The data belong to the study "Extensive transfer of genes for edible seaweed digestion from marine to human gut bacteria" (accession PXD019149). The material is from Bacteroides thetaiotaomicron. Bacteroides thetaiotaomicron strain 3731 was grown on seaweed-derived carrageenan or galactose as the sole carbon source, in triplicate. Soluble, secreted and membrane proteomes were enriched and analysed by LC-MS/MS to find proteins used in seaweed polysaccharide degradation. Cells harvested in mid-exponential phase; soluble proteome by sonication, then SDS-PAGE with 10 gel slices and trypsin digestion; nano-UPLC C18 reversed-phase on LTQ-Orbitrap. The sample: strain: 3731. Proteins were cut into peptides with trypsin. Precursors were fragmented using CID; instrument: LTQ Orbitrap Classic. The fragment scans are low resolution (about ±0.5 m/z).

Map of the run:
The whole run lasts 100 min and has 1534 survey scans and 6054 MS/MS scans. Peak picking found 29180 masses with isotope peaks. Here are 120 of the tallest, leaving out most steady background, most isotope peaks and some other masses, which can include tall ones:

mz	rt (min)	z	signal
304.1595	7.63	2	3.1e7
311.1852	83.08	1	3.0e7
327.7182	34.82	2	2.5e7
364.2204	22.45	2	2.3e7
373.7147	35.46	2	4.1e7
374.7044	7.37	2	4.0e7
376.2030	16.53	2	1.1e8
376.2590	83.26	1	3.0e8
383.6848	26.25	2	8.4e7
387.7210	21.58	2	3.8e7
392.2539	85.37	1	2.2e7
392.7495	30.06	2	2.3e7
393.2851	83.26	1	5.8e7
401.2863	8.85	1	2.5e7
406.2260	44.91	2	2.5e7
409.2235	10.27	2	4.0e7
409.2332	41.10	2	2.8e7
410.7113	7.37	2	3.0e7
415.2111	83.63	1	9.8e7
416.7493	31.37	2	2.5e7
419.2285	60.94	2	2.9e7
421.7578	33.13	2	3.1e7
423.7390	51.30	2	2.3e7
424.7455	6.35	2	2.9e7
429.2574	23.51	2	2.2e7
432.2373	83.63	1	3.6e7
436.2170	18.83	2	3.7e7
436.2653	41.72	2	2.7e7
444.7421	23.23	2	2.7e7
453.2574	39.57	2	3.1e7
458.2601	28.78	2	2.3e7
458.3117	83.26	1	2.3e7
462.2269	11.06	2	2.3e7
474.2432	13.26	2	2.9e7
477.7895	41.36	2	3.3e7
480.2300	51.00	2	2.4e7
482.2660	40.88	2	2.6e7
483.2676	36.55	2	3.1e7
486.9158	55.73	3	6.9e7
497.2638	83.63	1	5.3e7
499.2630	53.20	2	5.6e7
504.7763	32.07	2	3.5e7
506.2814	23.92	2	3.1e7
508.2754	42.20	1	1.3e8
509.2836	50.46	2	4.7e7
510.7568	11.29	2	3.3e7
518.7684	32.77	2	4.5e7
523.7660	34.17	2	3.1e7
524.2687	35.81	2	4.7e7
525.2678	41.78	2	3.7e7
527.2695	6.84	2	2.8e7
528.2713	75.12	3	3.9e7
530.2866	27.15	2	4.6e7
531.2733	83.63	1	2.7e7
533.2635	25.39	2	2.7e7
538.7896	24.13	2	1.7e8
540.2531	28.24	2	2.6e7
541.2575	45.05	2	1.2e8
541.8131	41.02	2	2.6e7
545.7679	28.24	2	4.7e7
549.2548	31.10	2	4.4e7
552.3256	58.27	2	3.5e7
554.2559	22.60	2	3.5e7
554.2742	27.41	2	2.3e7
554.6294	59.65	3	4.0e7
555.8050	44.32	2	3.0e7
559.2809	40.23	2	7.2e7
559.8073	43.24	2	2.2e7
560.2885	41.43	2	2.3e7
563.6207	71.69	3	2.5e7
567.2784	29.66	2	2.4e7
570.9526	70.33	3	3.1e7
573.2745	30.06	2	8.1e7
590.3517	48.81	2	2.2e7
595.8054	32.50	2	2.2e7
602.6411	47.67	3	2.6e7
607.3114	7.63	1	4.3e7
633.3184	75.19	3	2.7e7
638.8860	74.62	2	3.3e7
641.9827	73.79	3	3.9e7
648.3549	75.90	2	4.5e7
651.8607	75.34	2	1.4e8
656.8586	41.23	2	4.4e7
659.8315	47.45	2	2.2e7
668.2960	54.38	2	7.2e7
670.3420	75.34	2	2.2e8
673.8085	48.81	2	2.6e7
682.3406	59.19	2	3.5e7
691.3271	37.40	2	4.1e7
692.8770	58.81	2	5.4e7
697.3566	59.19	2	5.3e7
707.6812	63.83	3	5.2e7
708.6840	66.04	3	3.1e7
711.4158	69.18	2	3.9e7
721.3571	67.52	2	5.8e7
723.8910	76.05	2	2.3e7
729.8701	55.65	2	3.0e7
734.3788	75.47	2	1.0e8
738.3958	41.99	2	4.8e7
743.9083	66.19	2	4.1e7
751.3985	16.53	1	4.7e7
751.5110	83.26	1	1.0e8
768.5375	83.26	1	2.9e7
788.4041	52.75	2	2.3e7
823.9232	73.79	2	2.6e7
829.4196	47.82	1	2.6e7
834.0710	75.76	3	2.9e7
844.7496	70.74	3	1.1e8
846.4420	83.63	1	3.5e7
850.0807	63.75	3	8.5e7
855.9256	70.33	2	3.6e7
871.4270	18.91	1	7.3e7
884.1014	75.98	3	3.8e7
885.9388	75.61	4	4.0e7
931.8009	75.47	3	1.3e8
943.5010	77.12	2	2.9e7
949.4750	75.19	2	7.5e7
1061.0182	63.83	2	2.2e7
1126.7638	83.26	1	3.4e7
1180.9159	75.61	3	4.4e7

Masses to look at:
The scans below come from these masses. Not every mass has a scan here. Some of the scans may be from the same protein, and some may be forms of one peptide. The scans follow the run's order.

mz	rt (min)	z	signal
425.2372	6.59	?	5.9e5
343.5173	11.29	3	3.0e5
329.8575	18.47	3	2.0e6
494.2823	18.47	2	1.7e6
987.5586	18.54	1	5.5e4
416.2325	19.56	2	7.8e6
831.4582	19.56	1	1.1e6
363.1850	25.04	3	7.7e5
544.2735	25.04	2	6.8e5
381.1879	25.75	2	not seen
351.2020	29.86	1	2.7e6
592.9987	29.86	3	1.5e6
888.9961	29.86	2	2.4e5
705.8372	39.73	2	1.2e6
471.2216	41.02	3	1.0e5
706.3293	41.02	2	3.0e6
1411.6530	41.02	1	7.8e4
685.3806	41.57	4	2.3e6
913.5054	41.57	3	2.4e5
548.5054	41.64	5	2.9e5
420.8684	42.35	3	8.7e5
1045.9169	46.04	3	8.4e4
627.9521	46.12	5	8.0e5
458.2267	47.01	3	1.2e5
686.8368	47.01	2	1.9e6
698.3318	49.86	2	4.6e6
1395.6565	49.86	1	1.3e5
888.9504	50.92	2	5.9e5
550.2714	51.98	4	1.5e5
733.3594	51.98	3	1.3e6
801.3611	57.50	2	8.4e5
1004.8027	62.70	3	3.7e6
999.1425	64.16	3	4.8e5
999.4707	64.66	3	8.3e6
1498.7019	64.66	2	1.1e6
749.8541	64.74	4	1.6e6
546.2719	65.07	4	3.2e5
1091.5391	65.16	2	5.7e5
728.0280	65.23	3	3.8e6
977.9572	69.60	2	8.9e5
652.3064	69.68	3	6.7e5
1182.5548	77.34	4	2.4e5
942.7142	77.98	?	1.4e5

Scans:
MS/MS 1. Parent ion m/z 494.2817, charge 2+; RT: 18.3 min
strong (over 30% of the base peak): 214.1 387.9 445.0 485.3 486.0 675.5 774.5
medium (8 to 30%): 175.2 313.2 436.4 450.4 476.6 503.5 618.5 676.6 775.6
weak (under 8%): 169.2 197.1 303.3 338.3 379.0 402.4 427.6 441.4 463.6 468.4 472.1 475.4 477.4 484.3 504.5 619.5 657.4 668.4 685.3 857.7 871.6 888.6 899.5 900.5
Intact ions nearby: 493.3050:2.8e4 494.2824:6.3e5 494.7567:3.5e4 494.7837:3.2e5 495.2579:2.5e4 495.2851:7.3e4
Leading candidate: VNVGDTVKR (0.99)
Assigned peaks: {"y(1)": 175.2, "y(2)": 303.3, "y(3)": 402.4, "y(4)": 503.5, "y(5)": 618.5, "y(6)": 675.5, "y(6)²⁺": 338.3, "y(7)": 774.5, "y(7)²⁺": 387.9, "y(8)": 888.6, "y(8)²⁺": 445.0, "b(2)": 214.1, "b(3)": 313.2, "b(7)": 685.3, "y(8)-NH3": 871.6, "b(2)-NH3": 197.1, "b(5)-NH3": 468.4, "b(7)-NH3": 668.4, "y(4) iso1": 504.5, "y(5) iso1": 619.5, "y(6) iso1": 676.6, "y(7) iso1": 775.6}

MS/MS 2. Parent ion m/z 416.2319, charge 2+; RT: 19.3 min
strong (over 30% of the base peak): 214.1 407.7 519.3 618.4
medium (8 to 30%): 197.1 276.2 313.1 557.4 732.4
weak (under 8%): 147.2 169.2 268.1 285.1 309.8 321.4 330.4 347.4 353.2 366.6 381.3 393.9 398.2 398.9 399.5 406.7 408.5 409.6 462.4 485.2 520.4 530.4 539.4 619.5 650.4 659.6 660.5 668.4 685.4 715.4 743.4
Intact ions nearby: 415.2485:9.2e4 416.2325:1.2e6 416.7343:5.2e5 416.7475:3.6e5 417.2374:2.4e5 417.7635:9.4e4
Compared with scan 1, this peptide measures about 156.10 Da lighter. The peaks in common include scan 1's b(2), b(3) and b(7). Shifted by that mass: that scan's y(2) to 147.2 (y(1) here), y(4) to 347.4 (y(3) here), y(5) to 462.4 (y(4) here), y(6) to 519.3 (y(5) here), y(7) to 618.4 (y(6) here).
Leading candidate: VNVGDTVK (0.99)
Assigned peaks: {"y(1)": 147.2, "y(3)": 347.4, "y(4)": 462.4, "y(5)": 519.3, "y(6)": 618.4, "y(7)": 732.4, "b(2)": 214.1, "b(3)": 313.1, "b(7)": 685.4, "y(7)-NH3": 715.4, "b(2)-NH3": 197.1, "b(7)-NH3": 668.4, "precursor-H2O²⁺": 407.7, "y(5) iso1": 520.4, "y(6) iso1": 619.5}

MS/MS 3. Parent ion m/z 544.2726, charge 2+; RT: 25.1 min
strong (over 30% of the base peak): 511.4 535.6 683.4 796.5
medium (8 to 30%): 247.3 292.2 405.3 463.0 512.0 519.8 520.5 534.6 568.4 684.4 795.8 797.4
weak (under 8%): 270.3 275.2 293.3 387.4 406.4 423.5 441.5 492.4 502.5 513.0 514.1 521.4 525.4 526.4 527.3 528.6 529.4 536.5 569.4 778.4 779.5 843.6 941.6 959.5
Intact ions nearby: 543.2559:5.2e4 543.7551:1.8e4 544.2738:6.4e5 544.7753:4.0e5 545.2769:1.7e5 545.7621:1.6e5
Leading candidate: YKIN[Deamidated]GNSYK (0.98)
Assigned peaks: {"y(4)": 511.4, "y(5)": 568.4, "y(6)": 683.4, "y(7)": 796.5, "y(8)²⁺": 463.0, "b(2)": 292.2, "b(3)": 405.3, "b(4)": 520.5, "b(8)": 941.6, "y(4)-H2O²⁺": 247.3, "b(2)-NH3": 275.2, "b(3)-H2O": 387.4, "a(4)": 492.4, "precursor-H2O²⁺": 535.6, "b(3) iso1": 406.4, "b(4) iso1": 521.4, "y(5) iso1": 569.4, "y(6) iso1": 684.4, "y(7) iso1": 797.4}

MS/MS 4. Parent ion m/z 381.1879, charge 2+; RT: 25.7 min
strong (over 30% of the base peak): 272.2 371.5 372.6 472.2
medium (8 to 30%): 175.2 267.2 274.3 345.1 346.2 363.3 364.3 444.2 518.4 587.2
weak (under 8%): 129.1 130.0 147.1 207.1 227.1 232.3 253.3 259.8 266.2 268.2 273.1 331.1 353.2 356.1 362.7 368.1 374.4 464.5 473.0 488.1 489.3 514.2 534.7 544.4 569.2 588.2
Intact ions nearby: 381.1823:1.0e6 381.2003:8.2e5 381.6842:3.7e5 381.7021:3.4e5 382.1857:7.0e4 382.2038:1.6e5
Leading candidate: unidentified

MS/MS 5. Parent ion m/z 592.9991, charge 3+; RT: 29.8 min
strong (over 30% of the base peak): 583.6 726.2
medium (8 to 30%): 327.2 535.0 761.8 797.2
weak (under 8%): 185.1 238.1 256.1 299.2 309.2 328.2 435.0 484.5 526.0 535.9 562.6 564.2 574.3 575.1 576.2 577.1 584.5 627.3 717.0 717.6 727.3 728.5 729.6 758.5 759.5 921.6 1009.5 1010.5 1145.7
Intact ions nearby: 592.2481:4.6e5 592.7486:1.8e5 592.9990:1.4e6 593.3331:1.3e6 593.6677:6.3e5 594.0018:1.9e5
Leading candidate: SPAAPTTPVVKPAAPSTGK (0.90)
Assigned peaks: {"y(8)": 728.5, "y(15)²⁺": 726.2, "y(15)³⁺": 484.5, "y(16)²⁺": 761.8, "y(17)²⁺": 797.2, "y(18)³⁺": 564.2, "b(2)": 185.1, "b(3)": 256.1, "b(4)": 327.2, "b(10)": 921.6, "b(12)²⁺": 574.3, "y(15)-H2O²⁺": 717.0, "b(3)-H2O": 238.1, "b(4)-H2O": 309.2, "y(8) iso1": 729.6}

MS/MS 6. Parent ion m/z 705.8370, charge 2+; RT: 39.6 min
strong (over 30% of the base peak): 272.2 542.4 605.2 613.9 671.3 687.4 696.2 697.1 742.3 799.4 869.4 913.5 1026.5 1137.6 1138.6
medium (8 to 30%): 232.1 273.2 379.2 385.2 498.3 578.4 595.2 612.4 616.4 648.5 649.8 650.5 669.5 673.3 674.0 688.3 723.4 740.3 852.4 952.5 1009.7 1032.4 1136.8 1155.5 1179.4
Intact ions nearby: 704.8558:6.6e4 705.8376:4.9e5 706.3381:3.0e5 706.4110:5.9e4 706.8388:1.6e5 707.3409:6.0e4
Leading candidate: AIAELNGAEYM[Oxidation]GR (0.99)
Assigned peaks: {"y(2)": 232.1, "y(3)": 379.2, "y(4)": 542.4, "y(5)": 671.3, "y(6)": 742.3, "y(7)": 799.4, "y(8)": 913.5, "y(9)": 1026.5, "y(10)": 1155.5, "y(10)²⁺": 578.4, "y(11)²⁺": 613.9, "b(4)": 385.2, "b(5)": 498.3, "b(6)": 612.4, "b(7)": 669.5, "b(8)": 740.3, "b(9)": 869.4, "b(10)": 1032.4, "b(11)": 1179.4, "b(6)-NH3": 595.2, "b(8)-NH3": 723.4, "b(9)-NH3": 852.4, "precursor-H2O²⁺": 697.1}

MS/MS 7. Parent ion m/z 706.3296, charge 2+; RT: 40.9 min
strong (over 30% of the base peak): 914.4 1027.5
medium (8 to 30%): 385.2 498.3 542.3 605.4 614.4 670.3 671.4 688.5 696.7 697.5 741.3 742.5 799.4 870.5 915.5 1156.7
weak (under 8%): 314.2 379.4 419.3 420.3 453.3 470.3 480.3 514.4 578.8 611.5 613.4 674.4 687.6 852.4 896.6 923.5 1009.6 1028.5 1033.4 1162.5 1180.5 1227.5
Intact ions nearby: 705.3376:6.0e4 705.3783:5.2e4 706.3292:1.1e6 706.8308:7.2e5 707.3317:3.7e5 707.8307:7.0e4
Relative to scan 6, the neutral mass is about 0.99 Da heavier. Shared peaks include scan 6's b(4), b(5), y(3), y(4), y(5), y(6), y(7) and y(10)²⁺.
Leading candidate: AIAELN[Deamidated]GAEYM[Oxidation]GR (0.99)
Assigned peaks: {"y(3)": 379.4, "y(4)": 542.3, "y(5)": 671.4, "y(6)": 742.5, "y(7)": 799.4, "y(8)": 914.4, "y(9)": 1027.5, "y(9)²⁺": 514.4, "y(10)": 1156.7, "y(10)²⁺": 578.8, "y(11)": 1227.5, "y(11)²⁺": 614.4, "b(4)": 385.2, "b(5)": 498.3, "b(6)": 613.4, "b(7)": 670.3, "b(8)": 741.3, "b(9)": 870.5, "b(10)": 1033.4, "b(11)": 1180.5, "y(8)-H2O": 896.6, "y(9)-H2O": 1009.6, "y(11)-H2O²⁺": 605.4, "b(5)-H2O": 480.3, "b(9)-H2O": 852.4, "b(11)-H2O": 1162.5, "a(5)": 470.3, "precursor-H2O²⁺": 697.5, "y(8) iso1": 915.5, "y(9) iso1": 1028.5}

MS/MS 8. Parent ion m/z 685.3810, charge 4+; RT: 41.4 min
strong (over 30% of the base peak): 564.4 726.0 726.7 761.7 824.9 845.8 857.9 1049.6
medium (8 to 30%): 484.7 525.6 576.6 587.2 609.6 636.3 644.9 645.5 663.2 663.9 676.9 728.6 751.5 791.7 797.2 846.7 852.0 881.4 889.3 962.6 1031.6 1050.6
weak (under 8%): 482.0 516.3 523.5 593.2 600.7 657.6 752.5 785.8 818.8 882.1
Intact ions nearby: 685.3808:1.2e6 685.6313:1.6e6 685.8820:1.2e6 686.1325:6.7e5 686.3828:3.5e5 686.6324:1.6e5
Against scan 5, the neutral mass is about 961.52 Da heavier. Shared peaks include scan 5's y(8), y(15)²⁺, y(15)³⁺, y(16)²⁺, y(17)²⁺ and y(18)³⁺.
Leading candidate: PAVVRPMPNSPAAPTTPVVKPAAPSTGK (0.99)
Assigned peaks: {"y(8)": 728.6, "y(12)²⁺": 576.6, "y(15)²⁺": 726.0, "y(15)³⁺": 484.7, "y(16)²⁺": 761.7, "y(17)²⁺": 797.2, "y(18)²⁺": 845.8, "y(18)³⁺": 564.4, "y(19)²⁺": 889.3, "y(19)³⁺": 593.2, "y(24)³⁺": 791.7, "y(25)³⁺": 824.9, "y(26)³⁺": 857.9, "y(27)³⁺": 881.4, "b(5)": 523.5, "b(7)": 751.5, "b(9)": 962.6, "b(9)²⁺": 482.0, "b(10)": 1049.6, "b(10)²⁺": 525.6, "b(12)²⁺": 609.6, "b(13)²⁺": 644.9, "b(10)-H2O": 1031.6, "b(7) iso1": 752.5, "b(10) iso1": 1050.6}

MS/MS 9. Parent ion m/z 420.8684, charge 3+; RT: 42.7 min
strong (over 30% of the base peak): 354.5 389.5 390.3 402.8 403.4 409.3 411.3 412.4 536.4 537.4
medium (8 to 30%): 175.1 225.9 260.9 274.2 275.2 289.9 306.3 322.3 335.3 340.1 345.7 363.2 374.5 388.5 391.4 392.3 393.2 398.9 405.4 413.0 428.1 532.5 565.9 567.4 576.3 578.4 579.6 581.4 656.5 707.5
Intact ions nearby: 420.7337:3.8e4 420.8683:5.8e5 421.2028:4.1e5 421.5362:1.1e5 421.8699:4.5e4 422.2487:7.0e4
Leading candidate: no confident match

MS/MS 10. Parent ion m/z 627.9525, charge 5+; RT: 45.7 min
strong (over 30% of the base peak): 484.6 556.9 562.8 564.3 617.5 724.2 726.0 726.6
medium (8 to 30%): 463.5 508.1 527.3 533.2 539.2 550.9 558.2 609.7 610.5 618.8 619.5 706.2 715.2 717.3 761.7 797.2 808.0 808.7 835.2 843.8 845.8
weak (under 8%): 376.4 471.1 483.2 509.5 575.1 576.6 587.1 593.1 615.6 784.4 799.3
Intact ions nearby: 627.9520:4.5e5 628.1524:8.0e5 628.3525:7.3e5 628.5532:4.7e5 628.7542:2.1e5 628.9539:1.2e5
Against scan 8, this peptide measures about 397.23 Da heavier. Shared peaks include scan 8's y(12)²⁺, y(15)²⁺, y(16)²⁺, y(17)²⁺, y(18)²⁺, y(18)³⁺ and y(19)³⁺. Moved by the same mass, divided by the ion's charge: that scan's b(10)²⁺ to 724.2 (b(14)²⁺ here), b(12)²⁺ to 808.0 (b(16)²⁺ here), b(13)²⁺ to 843.8 (b(17)²⁺ here).
Leading candidate: TAPKPAVVRPMPNSPAAPTTPVVKPAAPSTGK (0.90)
Assigned peaks: {"y(12)²⁺": 576.6, "y(15)²⁺": 726.0, "y(16)²⁺": 761.7, "y(16)³⁺": 508.1, "y(17)²⁺": 797.2, "y(18)²⁺": 845.8, "y(18)³⁺": 564.3, "y(19)³⁺": 593.1, "b(10)²⁺": 509.5, "b(11)²⁺": 575.1, "b(14)²⁺": 724.2, "b(16)²⁺": 808.0, "b(16)³⁺": 539.2, "b(17)²⁺": 843.8, "b(17)³⁺": 562.8}

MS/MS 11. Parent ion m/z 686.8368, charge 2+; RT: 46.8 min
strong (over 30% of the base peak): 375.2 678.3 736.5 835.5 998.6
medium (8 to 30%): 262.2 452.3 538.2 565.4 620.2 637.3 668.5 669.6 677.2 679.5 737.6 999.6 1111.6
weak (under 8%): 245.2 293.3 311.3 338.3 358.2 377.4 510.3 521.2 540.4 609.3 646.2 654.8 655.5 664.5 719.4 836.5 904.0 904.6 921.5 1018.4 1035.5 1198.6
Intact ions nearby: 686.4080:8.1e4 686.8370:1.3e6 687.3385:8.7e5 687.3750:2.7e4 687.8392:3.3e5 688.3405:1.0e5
Leading candidate: M[Oxidation]NIYVGNLNYR (0.99)
Assigned peaks: {"y(2)": 338.3, "y(3)": 452.3, "y(4)": 565.4, "y(5)": 679.5, "y(6)": 736.5, "y(7)": 835.5, "y(8)": 998.6, "y(9)": 1111.6, "b(2)": 262.2, "b(3)": 375.2, "b(4)": 538.2, "b(5)": 637.3, "b(8)": 921.5, "b(9)": 1035.5, "b(10)": 1198.6, "y(6)-NH3": 719.4, "b(2)-NH3": 245.2, "b(3)-NH3": 358.2, "b(4)-NH3": 521.2, "b(5)-NH3": 620.2, "b(8)-NH3": 904.6, "a(4)": 510.3, "a(5)": 609.3, "precursor-H2O²⁺": 678.3, "y(6) iso1": 737.6, "y(7) iso1": 836.5, "y(8) iso1": 999.6}

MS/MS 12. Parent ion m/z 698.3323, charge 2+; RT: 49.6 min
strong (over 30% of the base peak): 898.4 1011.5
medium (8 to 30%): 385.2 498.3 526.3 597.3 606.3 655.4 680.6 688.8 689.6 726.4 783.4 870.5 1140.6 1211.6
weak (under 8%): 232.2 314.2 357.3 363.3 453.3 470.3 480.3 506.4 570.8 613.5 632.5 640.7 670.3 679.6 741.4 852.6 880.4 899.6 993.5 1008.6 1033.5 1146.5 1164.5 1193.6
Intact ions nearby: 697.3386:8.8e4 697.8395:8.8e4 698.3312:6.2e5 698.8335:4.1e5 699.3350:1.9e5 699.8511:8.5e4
Against scan 7, this peptide measures about 15.99 Da lighter. Shared peaks include that scan's b(4), b(5), b(6), b(7), b(8), b(9) and b(10). Moved by the same mass: that scan's b(11) to 1164.5, y(3) to 363.3, y(4) to 526.3, y(5) to 655.4, y(6) to 726.4.
Leading candidate: AIAELN[Deamidated]GAEYMGR (0.99)
Assigned peaks: {"y(2)": 232.2, "y(3)": 363.3, "y(4)": 526.3, "y(5)": 655.4, "y(6)": 726.4, "y(7)": 783.4, "y(8)": 898.4, "y(9)": 1011.5, "y(9)²⁺": 506.4, "y(10)": 1140.6, "y(10)²⁺": 570.8, "y(11)": 1211.6, "y(11)²⁺": 606.3, "b(4)": 385.2, "b(5)": 498.3, "b(6)": 613.5, "b(7)": 670.3, "b(8)": 741.4, "b(9)": 870.5, "b(10)": 1033.5, "b(11)": 1164.5, "y(8)-H2O": 880.4, "y(9)-H2O": 993.5, "y(11)-H2O²⁺": 597.3, "b(5)-H2O": 480.3, "b(9)-H2O": 852.6, "b(11)-H2O": 1146.5, "a(4)": 357.3, "a(5)": 470.3, "precursor-H2O²⁺": 689.6, "y(8) iso1": 899.6}

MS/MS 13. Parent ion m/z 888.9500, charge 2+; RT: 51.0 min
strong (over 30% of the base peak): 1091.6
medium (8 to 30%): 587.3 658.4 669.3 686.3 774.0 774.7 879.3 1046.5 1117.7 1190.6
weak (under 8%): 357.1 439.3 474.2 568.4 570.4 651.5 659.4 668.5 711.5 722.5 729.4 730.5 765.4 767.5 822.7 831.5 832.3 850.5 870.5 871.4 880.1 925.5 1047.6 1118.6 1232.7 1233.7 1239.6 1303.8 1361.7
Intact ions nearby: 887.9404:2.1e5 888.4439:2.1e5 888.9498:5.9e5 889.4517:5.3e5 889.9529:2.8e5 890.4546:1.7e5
Leading candidate: MVNEIVPVQQAETYR (0.99)
Assigned peaks: {"y(3)": 439.3, "y(4)": 568.4, "y(6)": 767.5, "y(9)": 1091.6, "y(10)": 1190.6, "y(11)": 1303.8, "y(13)²⁺": 774.0, "b(4)": 474.2, "b(5)": 587.3, "b(6)": 686.3, "b(5)-NH3": 570.4, "b(6)-H2O": 668.5, "b(6)-NH3": 669.3, "a(6)": 658.4}

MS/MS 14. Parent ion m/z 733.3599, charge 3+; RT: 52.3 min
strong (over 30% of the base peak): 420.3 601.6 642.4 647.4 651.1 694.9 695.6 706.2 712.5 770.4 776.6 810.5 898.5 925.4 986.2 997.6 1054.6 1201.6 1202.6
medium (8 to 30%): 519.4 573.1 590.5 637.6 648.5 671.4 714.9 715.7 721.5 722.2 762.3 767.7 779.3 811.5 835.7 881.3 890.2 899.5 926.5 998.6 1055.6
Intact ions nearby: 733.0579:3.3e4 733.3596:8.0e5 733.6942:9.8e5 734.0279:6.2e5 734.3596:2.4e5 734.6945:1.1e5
Leading candidate: VKEGDLQQVM[Oxidation]EDYGAVSSVK (0.99)
Assigned peaks: {"y(4)": 420.3, "y(5)": 519.4, "y(6)": 590.5, "y(7)": 647.4, "y(8)": 810.5, "y(9)": 925.4, "y(10)": 1054.6, "y(11)": 1201.6, "y(11)²⁺": 601.6, "y(12)²⁺": 651.1, "y(13)²⁺": 714.9, "y(14)²⁺": 779.3, "y(15)²⁺": 835.7, "y(18)²⁺": 986.2, "b(6)": 642.4, "b(7)": 770.4, "b(8)": 898.5, "b(9)": 997.6, "b(10)²⁺": 573.1, "b(11)²⁺": 637.6, "b(12)²⁺": 694.9, "b(13)²⁺": 776.6, "b(16)²⁺": 890.2, "y(7) iso1": 648.5, "y(8) iso1": 811.5, "b(8) iso1": 899.5, "y(9) iso1": 926.5, "b(9) iso1": 998.6, "y(10) iso1": 1055.6, "y(11) iso1": 1202.6}

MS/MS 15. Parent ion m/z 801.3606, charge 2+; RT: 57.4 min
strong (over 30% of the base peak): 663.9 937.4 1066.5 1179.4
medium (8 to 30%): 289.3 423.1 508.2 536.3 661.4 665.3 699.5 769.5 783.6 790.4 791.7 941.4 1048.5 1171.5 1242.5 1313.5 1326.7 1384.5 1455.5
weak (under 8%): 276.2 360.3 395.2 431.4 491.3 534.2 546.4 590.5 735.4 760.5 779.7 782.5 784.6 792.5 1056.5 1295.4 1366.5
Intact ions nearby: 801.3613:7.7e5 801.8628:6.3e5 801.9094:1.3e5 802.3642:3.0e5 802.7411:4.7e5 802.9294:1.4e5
Leading candidate: GFAFIEM[Oxidation]EDDAAAAK (0.99)
Assigned peaks: {"y(3)": 289.3, "y(4)": 360.3, "y(5)": 431.4, "y(6)": 546.4, "y(7)": 661.4, "y(8)": 790.4, "y(9)": 937.4, "y(10)": 1066.5, "y(10)²⁺": 534.2, "y(11)": 1179.4, "y(11)²⁺": 590.5, "y(12)": 1326.7, "y(12)²⁺": 663.9, "y(13)²⁺": 699.5, "b(3)": 276.2, "b(4)": 423.1, "b(5)": 536.3, "b(6)": 665.3, "b(8)": 941.4, "b(9)": 1056.5, "b(10)": 1171.5, "b(11)": 1242.5, "b(12)": 1313.5, "b(13)": 1384.5, "b(14)": 1455.5, "y(10)-H2O": 1048.5, "b(12)-H2O": 1295.4, "b(13)-H2O": 1366.5, "a(4)": 395.2, "a(5)": 508.2}

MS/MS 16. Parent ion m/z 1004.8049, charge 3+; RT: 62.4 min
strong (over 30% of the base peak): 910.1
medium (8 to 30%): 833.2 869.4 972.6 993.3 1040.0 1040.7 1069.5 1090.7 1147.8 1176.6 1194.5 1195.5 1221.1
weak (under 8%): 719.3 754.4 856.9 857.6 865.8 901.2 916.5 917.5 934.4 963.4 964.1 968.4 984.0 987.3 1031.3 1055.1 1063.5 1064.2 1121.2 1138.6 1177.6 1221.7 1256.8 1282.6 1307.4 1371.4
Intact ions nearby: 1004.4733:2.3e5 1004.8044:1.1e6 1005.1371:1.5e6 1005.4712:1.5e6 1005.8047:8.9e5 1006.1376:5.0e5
Leading candidate: ATVQTAFNTPYPGPN[Deamidated]GIGGVTVDGNSSDM[Oxidation]K (0.80)
Assigned peaks: {"y(7)": 754.4, "y(8)": 869.4, "y(9)": 968.4, "y(10)": 1069.5, "y(13)": 1282.6, "y(19)²⁺": 910.1, "y(21)²⁺": 1040.0, "y(22)²⁺": 1090.7, "y(23)²⁺": 1147.8, "y(24)²⁺": 1221.1, "y(25)²⁺": 1256.8, "b(7)": 719.3, "b(9)": 934.4, "b(11)": 1194.5, "b(20)²⁺": 972.6, "b(9)-NH3": 917.5, "b(11)-H2O": 1176.6, "b(8) or y(17)²⁺": 833.2, "b(11) iso1": 1195.5}

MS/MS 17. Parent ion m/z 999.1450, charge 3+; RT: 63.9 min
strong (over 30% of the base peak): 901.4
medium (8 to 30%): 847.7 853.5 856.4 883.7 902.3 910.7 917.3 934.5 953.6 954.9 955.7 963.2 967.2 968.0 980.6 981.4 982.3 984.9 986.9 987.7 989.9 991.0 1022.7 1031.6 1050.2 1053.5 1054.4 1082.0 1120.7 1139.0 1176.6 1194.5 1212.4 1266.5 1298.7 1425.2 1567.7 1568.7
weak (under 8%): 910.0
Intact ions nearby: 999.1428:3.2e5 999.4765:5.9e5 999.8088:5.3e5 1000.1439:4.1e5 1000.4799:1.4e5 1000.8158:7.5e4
Leading candidate: ATVQTAFNTPYPGPNGIGGVTVDGNSSDMK (0.90)
Assigned peaks: {"y(8)": 853.5, "y(10)": 1053.5, "y(13)": 1266.5, "y(19)²⁺": 901.4, "y(22)²⁺": 1082.0, "y(23)²⁺": 1139.0, "y(26)²⁺": 1298.7, "b(9)": 934.5, "b(11)": 1194.5, "b(29)²⁺": 1425.2, "b(11)-H2O": 1176.6, "b(17)-H2O²⁺": 856.4, "b(20)-H2O²⁺": 963.2, "b(23)-H2O²⁺": 1120.7, "b(21)²⁺ or y(21)-H2O²⁺": 1022.7, "y(21)²⁺ or b(10)": 1031.6, "y(10) iso1": 1054.4}

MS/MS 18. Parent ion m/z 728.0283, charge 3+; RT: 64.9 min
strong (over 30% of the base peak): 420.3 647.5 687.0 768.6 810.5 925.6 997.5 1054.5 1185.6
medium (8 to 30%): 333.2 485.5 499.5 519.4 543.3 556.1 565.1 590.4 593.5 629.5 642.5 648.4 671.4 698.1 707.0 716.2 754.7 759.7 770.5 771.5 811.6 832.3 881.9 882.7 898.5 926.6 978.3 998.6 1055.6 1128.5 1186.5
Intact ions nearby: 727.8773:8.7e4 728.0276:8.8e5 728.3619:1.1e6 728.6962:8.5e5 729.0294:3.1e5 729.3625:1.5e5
Relative to scan 14, this peptide measures about 15.99 Da lighter. Recurring here: that scan's b(9), y(4), y(5), y(6), y(7), y(8), y(9) and y(10). Moved by the same mass, divided by the ion's charge: scan 14's b(10)²⁺ to 565.1, b(11)²⁺ to 629.5, b(12)²⁺ to 687.0, b(13)²⁺ to 768.6, b(16)²⁺ to 881.9.
Leading candidate: VKEGDLQQVMEDYGAVSSVK (0.99)
Assigned peaks: {"y(3)": 333.2, "y(4)": 420.3, "y(5)": 519.4, "y(6)": 590.4, "y(7)": 647.5, "y(8)": 810.5, "y(9)": 925.6, "y(10)": 1054.5, "y(11)": 1185.6, "y(11)²⁺": 593.5, "y(13)²⁺": 707.0, "y(18)²⁺": 978.3, "b(6)": 642.5, "b(7)": 770.5, "b(8)": 898.5, "b(9)": 997.5, "b(9)²⁺": 499.5, "b(10)": 1128.5, "b(10)²⁺": 565.1, "b(11)²⁺": 629.5, "b(12)²⁺": 687.0, "b(13)²⁺": 768.6, "b(15)²⁺": 832.3, "b(16)²⁺": 881.9, "y(13)-H2O²⁺": 698.1, "b(10)-H2O²⁺": 556.1, "y(7) iso1": 648.4, "b(7) iso1": 771.5, "y(8) iso1": 811.6, "y(9) iso1": 926.6, "b(9) iso1": 998.6, "y(10) iso1": 1055.6, "y(11) iso1": 1186.5}

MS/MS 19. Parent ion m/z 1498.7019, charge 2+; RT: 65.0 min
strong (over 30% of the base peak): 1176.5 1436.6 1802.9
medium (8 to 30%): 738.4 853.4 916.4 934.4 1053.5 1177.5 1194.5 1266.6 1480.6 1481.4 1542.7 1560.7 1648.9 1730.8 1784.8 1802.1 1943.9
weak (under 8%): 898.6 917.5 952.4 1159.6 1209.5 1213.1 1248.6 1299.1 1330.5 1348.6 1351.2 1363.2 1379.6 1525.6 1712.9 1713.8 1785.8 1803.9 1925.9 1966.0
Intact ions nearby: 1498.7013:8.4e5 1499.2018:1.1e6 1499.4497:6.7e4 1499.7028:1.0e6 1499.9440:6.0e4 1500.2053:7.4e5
Against scan 17, the neutral mass is about 0.98 Da heavier. Shared peaks include that scan's b(9), b(11), y(10), y(13) and y(26)²⁺.
Leading candidate: ATVQTAFNTPYPGPN[Deamidated]GIGGVTVDGNSSDMK (0.99)
Assigned peaks: {"y(7)": 738.4, "y(9)": 952.4, "y(10)": 1053.5, "y(12)": 1209.5, "y(13)": 1266.6, "y(14)": 1379.6, "y(15)": 1436.6, "y(17)": 1648.9, "y(19)": 1802.9, "y(20)": 1966.0, "y(24)²⁺": 1213.1, "y(26)²⁺": 1299.1, "y(27)²⁺": 1363.2, "b(9)": 934.4, "b(11)": 1194.5, "b(13)": 1348.6, "b(15)": 1560.7, "b(17)": 1730.8, "b(20)": 1943.9, "y(19)-H2O": 1784.8, "b(9)-H2O": 916.4, "b(11)-H2O": 1176.5, "b(13)-H2O": 1330.5, "b(15)-H2O": 1542.7, "b(17)-H2O": 1712.9, "b(20)-H2O": 1925.9, "y(8) or y(18)²⁺": 853.4, "y(19) iso1": 1803.9}

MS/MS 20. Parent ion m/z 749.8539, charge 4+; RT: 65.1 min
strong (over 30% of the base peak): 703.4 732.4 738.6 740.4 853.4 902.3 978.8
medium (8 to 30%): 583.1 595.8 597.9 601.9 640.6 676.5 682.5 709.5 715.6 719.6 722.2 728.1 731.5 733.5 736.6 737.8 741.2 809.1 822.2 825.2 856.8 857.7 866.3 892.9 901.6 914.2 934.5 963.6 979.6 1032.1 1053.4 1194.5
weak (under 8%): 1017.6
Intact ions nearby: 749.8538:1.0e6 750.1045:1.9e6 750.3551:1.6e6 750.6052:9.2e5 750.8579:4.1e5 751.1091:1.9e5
The same neutral mass as scan 19, at another charge and at about the same time. The peaks in common include scan 19's b(9), b(11), y(7) and y(10).
Leading candidate: ATVQTAFNTPYPGPN[Deamidated]GIGGVTVDGNSSDMK (0.55)
Assigned peaks: {"y(7)": 738.6, "y(8)": 853.4, "y(10)": 1053.4, "y(17)²⁺": 825.2, "y(19)²⁺": 902.3, "y(21)²⁺": 1032.1, "b(9)": 934.5, "b(11)": 1194.5, "b(17)²⁺": 866.3, "b(19)-H2O²⁺": 914.2, "b(20)-H2O²⁺": 963.6}

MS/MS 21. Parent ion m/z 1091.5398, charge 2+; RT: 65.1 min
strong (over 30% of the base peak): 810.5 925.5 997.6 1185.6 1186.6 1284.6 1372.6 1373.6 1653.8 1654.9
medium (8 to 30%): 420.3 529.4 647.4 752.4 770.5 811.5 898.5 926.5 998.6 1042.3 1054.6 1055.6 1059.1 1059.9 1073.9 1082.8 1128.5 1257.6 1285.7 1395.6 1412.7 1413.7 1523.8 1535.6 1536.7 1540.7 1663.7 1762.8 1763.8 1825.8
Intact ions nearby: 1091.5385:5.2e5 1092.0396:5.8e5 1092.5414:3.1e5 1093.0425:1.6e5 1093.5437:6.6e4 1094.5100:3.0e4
Same neutral mass as scan 18, at another charge and at about the same time. Recurring here: scan 18's b(9), b(10), y(4), y(7), y(8), y(9), y(10) and y(11).
Leading candidate: VKEGDLQQVMEDYGAVSSVK (0.99)
Assigned peaks: {"y(4)": 420.3, "y(7)": 647.4, "y(8)": 810.5, "y(9)": 925.5, "y(10)": 1054.6, "y(11)": 1185.6, "y(12)": 1284.6, "y(13)": 1412.7, "y(14)": 1540.7, "y(15)": 1653.8, "y(17)": 1825.8, "y(19)²⁺": 1042.3, "b(5)": 529.4, "b(7)": 770.5, "b(8)": 898.5, "b(9)": 997.6, "b(10)": 1128.5, "b(11)": 1257.6, "b(12)": 1372.6, "b(13)": 1535.6, "b(15)": 1663.7, "b(16)": 1762.8, "y(13)-NH3": 1395.6, "y(14)-NH3": 1523.8, "b(7)-H2O": 752.4, "precursor-H2O²⁺": 1082.8, "y(8) iso1": 811.5, "y(9) iso1": 926.5, "b(9) iso1": 998.6, "y(10) iso1": 1055.6, "y(11) iso1": 1186.6, "y(12) iso1": 1285.7, "b(12) iso1": 1373.6, "y(13) iso1": 1413.7, "b(13) iso1": 1536.7, "y(15) iso1": 1654.9, "b(16) iso1": 1763.8}

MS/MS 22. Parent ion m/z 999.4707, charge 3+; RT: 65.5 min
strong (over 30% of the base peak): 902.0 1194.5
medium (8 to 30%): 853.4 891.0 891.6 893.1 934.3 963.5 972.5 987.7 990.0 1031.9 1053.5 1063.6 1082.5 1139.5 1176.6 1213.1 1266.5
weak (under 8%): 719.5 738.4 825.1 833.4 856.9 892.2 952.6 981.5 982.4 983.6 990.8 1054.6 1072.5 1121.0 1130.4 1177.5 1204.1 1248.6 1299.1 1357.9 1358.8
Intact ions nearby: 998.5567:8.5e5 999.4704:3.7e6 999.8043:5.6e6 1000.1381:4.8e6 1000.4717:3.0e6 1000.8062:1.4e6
The same neutral mass as scan 19, at another charge and at about the same time. The peaks in common include scan 19's b(11), y(7), y(9), y(10), y(13), y(24)²⁺ and y(26)²⁺.
Leading candidate: ATVQTAFNTPYPGPN[Deamidated]GIGGVTVDGNSSDMK (0.80)
Assigned peaks: {"y(7)": 738.4, "y(8)": 853.4, "y(9)": 952.6, "y(10)": 1053.5, "y(13)": 1266.5, "y(17)²⁺": 825.1, "y(19)²⁺": 902.0, "y(20)²⁺": 983.6, "y(21)²⁺": 1031.9, "y(22)²⁺": 1082.5, "y(23)²⁺": 1139.5, "y(24)²⁺": 1213.1, "y(26)²⁺": 1299.1, "b(7)": 719.5, "b(8)": 833.4, "b(11)": 1194.5, "b(20)²⁺": 972.5, "b(22)²⁺": 1072.5, "y(19)-H2O²⁺": 893.1, "b(11)-H2O": 1176.6, "b(17)-H2O²⁺": 856.9, "b(20)-H2O²⁺": 963.5, "b(22)-H2O²⁺": 1063.6, "b(23)-H2O²⁺": 1121.0, "b(9) or y(9)-H2O": 934.3, "y(10) iso1": 1054.6}

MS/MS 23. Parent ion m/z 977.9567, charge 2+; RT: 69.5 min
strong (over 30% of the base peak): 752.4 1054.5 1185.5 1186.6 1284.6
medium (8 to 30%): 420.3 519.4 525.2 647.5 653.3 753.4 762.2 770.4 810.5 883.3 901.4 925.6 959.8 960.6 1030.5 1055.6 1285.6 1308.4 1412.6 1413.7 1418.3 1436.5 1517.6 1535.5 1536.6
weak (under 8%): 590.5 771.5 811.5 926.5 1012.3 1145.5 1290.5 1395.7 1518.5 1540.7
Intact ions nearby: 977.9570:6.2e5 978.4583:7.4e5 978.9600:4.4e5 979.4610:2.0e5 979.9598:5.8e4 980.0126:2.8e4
Compared with scan 18, this peptide measures about 227.16 Da lighter. Recurring here: scan 18's y(4), y(5), y(6), y(7), y(8), y(9), y(10) and y(11). Shifted by that mass: that scan's b(9) to 770.4 (b(7) here), b(10) to 901.4 (b(8) here).
Leading candidate: EGDLQQVMEDYGAVSSVK (0.99)
Assigned peaks: {"y(4)": 420.3, "y(5)": 519.4, "y(6)": 590.5, "y(7)": 647.5, "y(8)": 810.5, "y(9)": 925.6, "y(10)": 1054.5, "y(11)": 1185.5, "y(12)": 1284.6, "y(13)": 1412.6, "y(14)": 1540.7, "b(7)": 770.4, "b(8)": 901.4, "b(9)": 1030.5, "b(10)": 1145.5, "b(11)": 1308.4, "b(13)": 1436.5, "y(13)-NH3": 1395.7, "b(5)-H2O": 525.2, "b(6)-H2O": 653.3, "b(7)-H2O": 752.4, "b(8)-H2O": 883.3, "b(9)-H2O": 1012.3, "b(11)-H2O": 1290.5, "b(7) iso1": 771.5, "y(8) iso1": 811.5, "y(9) iso1": 926.5, "y(10) iso1": 1055.6, "y(11) iso1": 1186.6, "y(12) iso1": 1285.6, "y(13) iso1": 1413.7}

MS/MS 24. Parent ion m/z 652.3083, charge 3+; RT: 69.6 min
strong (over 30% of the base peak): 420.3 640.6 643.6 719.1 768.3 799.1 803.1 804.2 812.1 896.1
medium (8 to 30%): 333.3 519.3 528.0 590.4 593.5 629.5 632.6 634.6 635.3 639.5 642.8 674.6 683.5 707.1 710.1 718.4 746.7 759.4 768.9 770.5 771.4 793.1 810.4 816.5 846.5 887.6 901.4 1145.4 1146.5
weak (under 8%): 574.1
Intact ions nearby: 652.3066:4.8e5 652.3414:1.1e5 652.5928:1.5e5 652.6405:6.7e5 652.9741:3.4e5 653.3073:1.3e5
Same neutral mass as scan 23, at another charge and at about the same time. The peaks in common include scan 23's b(7), b(8), b(10), y(4), y(5), y(6) and y(8).
Leading candidate: EGDLQQVMEDYGAVSSVK (0.99)
Assigned peaks: {"y(3)": 333.3, "y(4)": 420.3, "y(5)": 519.3, "y(6)": 590.4, "y(8)": 810.4, "y(10)²⁺": 528.0, "y(11)²⁺": 593.5, "y(12)²⁺": 642.8, "y(13)²⁺": 707.1, "b(7)": 770.5, "b(8)": 901.4, "b(10)": 1145.4, "b(12)²⁺": 683.5, "b(13)²⁺": 719.1, "b(14)²⁺": 768.3, "b(15)²⁺": 812.1, "b(12)-H2O²⁺": 674.6, "b(13)-H2O²⁺": 710.1, "b(14)-H2O²⁺": 759.4, "b(15)-H2O²⁺": 803.1, "b(16)-H2O²⁺": 846.5, "b(17)-H2O²⁺": 896.1, "b(7) iso1": 771.4, "b(10) iso1": 1146.5}

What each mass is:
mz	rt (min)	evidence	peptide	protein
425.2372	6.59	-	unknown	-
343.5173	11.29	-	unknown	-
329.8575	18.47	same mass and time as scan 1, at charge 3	VNVGDTVKR	Biotin/lipoyl-binding protein (A0AAP3SLP3)
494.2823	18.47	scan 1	VNVGDTVKR	Biotin/lipoyl-binding protein (A0AAP3SLP3)
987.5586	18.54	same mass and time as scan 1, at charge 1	VNVGDTVKR	Biotin/lipoyl-binding protein (A0AAP3SLP3)
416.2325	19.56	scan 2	VNVGDTVK	Biotin/lipoyl-binding protein (A0AAP3SLP3)
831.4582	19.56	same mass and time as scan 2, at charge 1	VNVGDTVK	Biotin/lipoyl-binding protein (A0AAP3SLP3)
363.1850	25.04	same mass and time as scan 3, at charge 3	YKIN[Deamidated]GNSYK	Biotin/lipoyl-binding protein (A0AAP3SLP3)
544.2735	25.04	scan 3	YKIN[Deamidated]GNSYK	Biotin/lipoyl-binding protein (A0AAP3SLP3)
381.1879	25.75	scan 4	unknown	-
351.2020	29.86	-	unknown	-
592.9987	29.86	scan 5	SPAAPTTPVVKPAAPSTGK	Biotin/lipoyl-binding protein (A0AAP3SLP3)
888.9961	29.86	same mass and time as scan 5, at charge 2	SPAAPTTPVVKPAAPSTGK	Biotin/lipoyl-binding protein (A0AAP3SLP3)
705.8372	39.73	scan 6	AIAELNGAEYM[Oxidation]GR	RNA-binding protein (A0A0P0FAI0)
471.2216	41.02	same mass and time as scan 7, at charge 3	AIAELN[Deamidated]GAEYM[Oxidation]GR	RNA-binding protein (A0A0P0FAI0)
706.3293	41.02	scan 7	AIAELN[Deamidated]GAEYM[Oxidation]GR	RNA-binding protein (A0A0P0FAI0)
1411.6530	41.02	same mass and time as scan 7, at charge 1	AIAELN[Deamidated]GAEYM[Oxidation]GR	RNA-binding protein (A0A0P0FAI0)
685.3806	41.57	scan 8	PAVVRPMPNSPAAPTTPVVKPAAPSTGK	Biotin/lipoyl-binding protein (A0AAP3SLP3)
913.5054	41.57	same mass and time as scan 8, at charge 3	PAVVRPMPNSPAAPTTPVVKPAAPSTGK	Biotin/lipoyl-binding protein (A0AAP3SLP3)
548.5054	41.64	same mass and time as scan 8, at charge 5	PAVVRPMPNSPAAPTTPVVKPAAPSTGK	Biotin/lipoyl-binding protein (A0AAP3SLP3)
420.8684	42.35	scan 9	unknown	-
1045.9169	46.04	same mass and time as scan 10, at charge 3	TAPKPAVVRPMPNSPAAPTTPVVKPAAPSTGK	Biotin/lipoyl-binding protein (A0AAP3SLP3)
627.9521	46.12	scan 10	TAPKPAVVRPMPNSPAAPTTPVVKPAAPSTGK	Biotin/lipoyl-binding protein (A0AAP3SLP3)
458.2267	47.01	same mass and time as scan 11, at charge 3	M[Oxidation]NIYVGNLNYR	RNA-binding protein (A0A0P0FAI0)
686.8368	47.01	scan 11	M[Oxidation]NIYVGNLNYR	RNA-binding protein (A0A0P0FAI0)
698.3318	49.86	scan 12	AIAELN[Deamidated]GAEYMGR	RNA-binding protein (A0A0P0FAI0)
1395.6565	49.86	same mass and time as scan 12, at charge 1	AIAELN[Deamidated]GAEYMGR	RNA-binding protein (A0A0P0FAI0)
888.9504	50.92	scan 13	MVNEIVPVQQAETYR	Uncharacterized protein (A0A0P0ES49)
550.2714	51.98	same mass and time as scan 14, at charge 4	VKEGDLQQVM[Oxidation]EDYGAVSSVK	RNA-binding protein (A0A0P0FAI0)
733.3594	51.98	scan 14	VKEGDLQQVM[Oxidation]EDYGAVSSVK	RNA-binding protein (A0A0P0FAI0)
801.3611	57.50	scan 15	GFAFIEM[Oxidation]EDDAAAAK	RNA-binding protein (A0A0P0FAI0)
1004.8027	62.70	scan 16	ATVQTAFNTPYPGPN[Deamidated]GIGGVTVDGNSSDM[Oxidation]K (uncertain)	DUF4251 domain-containing protein (A0A0P0FC02), if the peptide is right
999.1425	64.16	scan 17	ATVQTAFNTPYPGPNGIGGVTVDGNSSDMK	DUF4251 domain-containing protein (A0A0P0FC02)
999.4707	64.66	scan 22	ATVQTAFNTPYPGPN[Deamidated]GIGGVTVDGNSSDMK (uncertain)	DUF4251 domain-containing protein (A0A0P0FC02), if the peptide is right
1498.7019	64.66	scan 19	ATVQTAFNTPYPGPN[Deamidated]GIGGVTVDGNSSDMK	DUF4251 domain-containing protein (A0A0P0FC02)
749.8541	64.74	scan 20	ATVQTAFNTPYPGPN[Deamidated]GIGGVTVDGNSSDMK (uncertain)	DUF4251 domain-containing protein (A0A0P0FC02), if the peptide is right
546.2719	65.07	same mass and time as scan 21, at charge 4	VKEGDLQQVMEDYGAVSSVK	RNA-binding protein (A0A0P0FAI0)
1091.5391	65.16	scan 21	VKEGDLQQVMEDYGAVSSVK	RNA-binding protein (A0A0P0FAI0)
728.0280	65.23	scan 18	VKEGDLQQVMEDYGAVSSVK	RNA-binding protein (A0A0P0FAI0)
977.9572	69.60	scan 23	EGDLQQVMEDYGAVSSVK	RNA-binding protein (A0A0P0FAI0)
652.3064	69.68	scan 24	EGDLQQVMEDYGAVSSVK	RNA-binding protein (A0A0P0FAI0)
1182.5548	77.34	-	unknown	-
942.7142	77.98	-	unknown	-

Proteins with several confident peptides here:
- Scans 1, 2, 3, 5, 8 and 10: 6 peptides of Biotin/lipoyl-binding protein (PO127_24685, A0AAP3SLP3). These scans cover residues 6-14, 44-75 and 91-99 of its 144 residues.
- Scans 6, 7, 11, 12, 14, 15, 18, 21, 23 and 24: 5 peptides of RNA-binding protein (BatF92_03340, A0A0P0FAI0). These scans cover residues 1-31 and 43-70 of its 81 residues.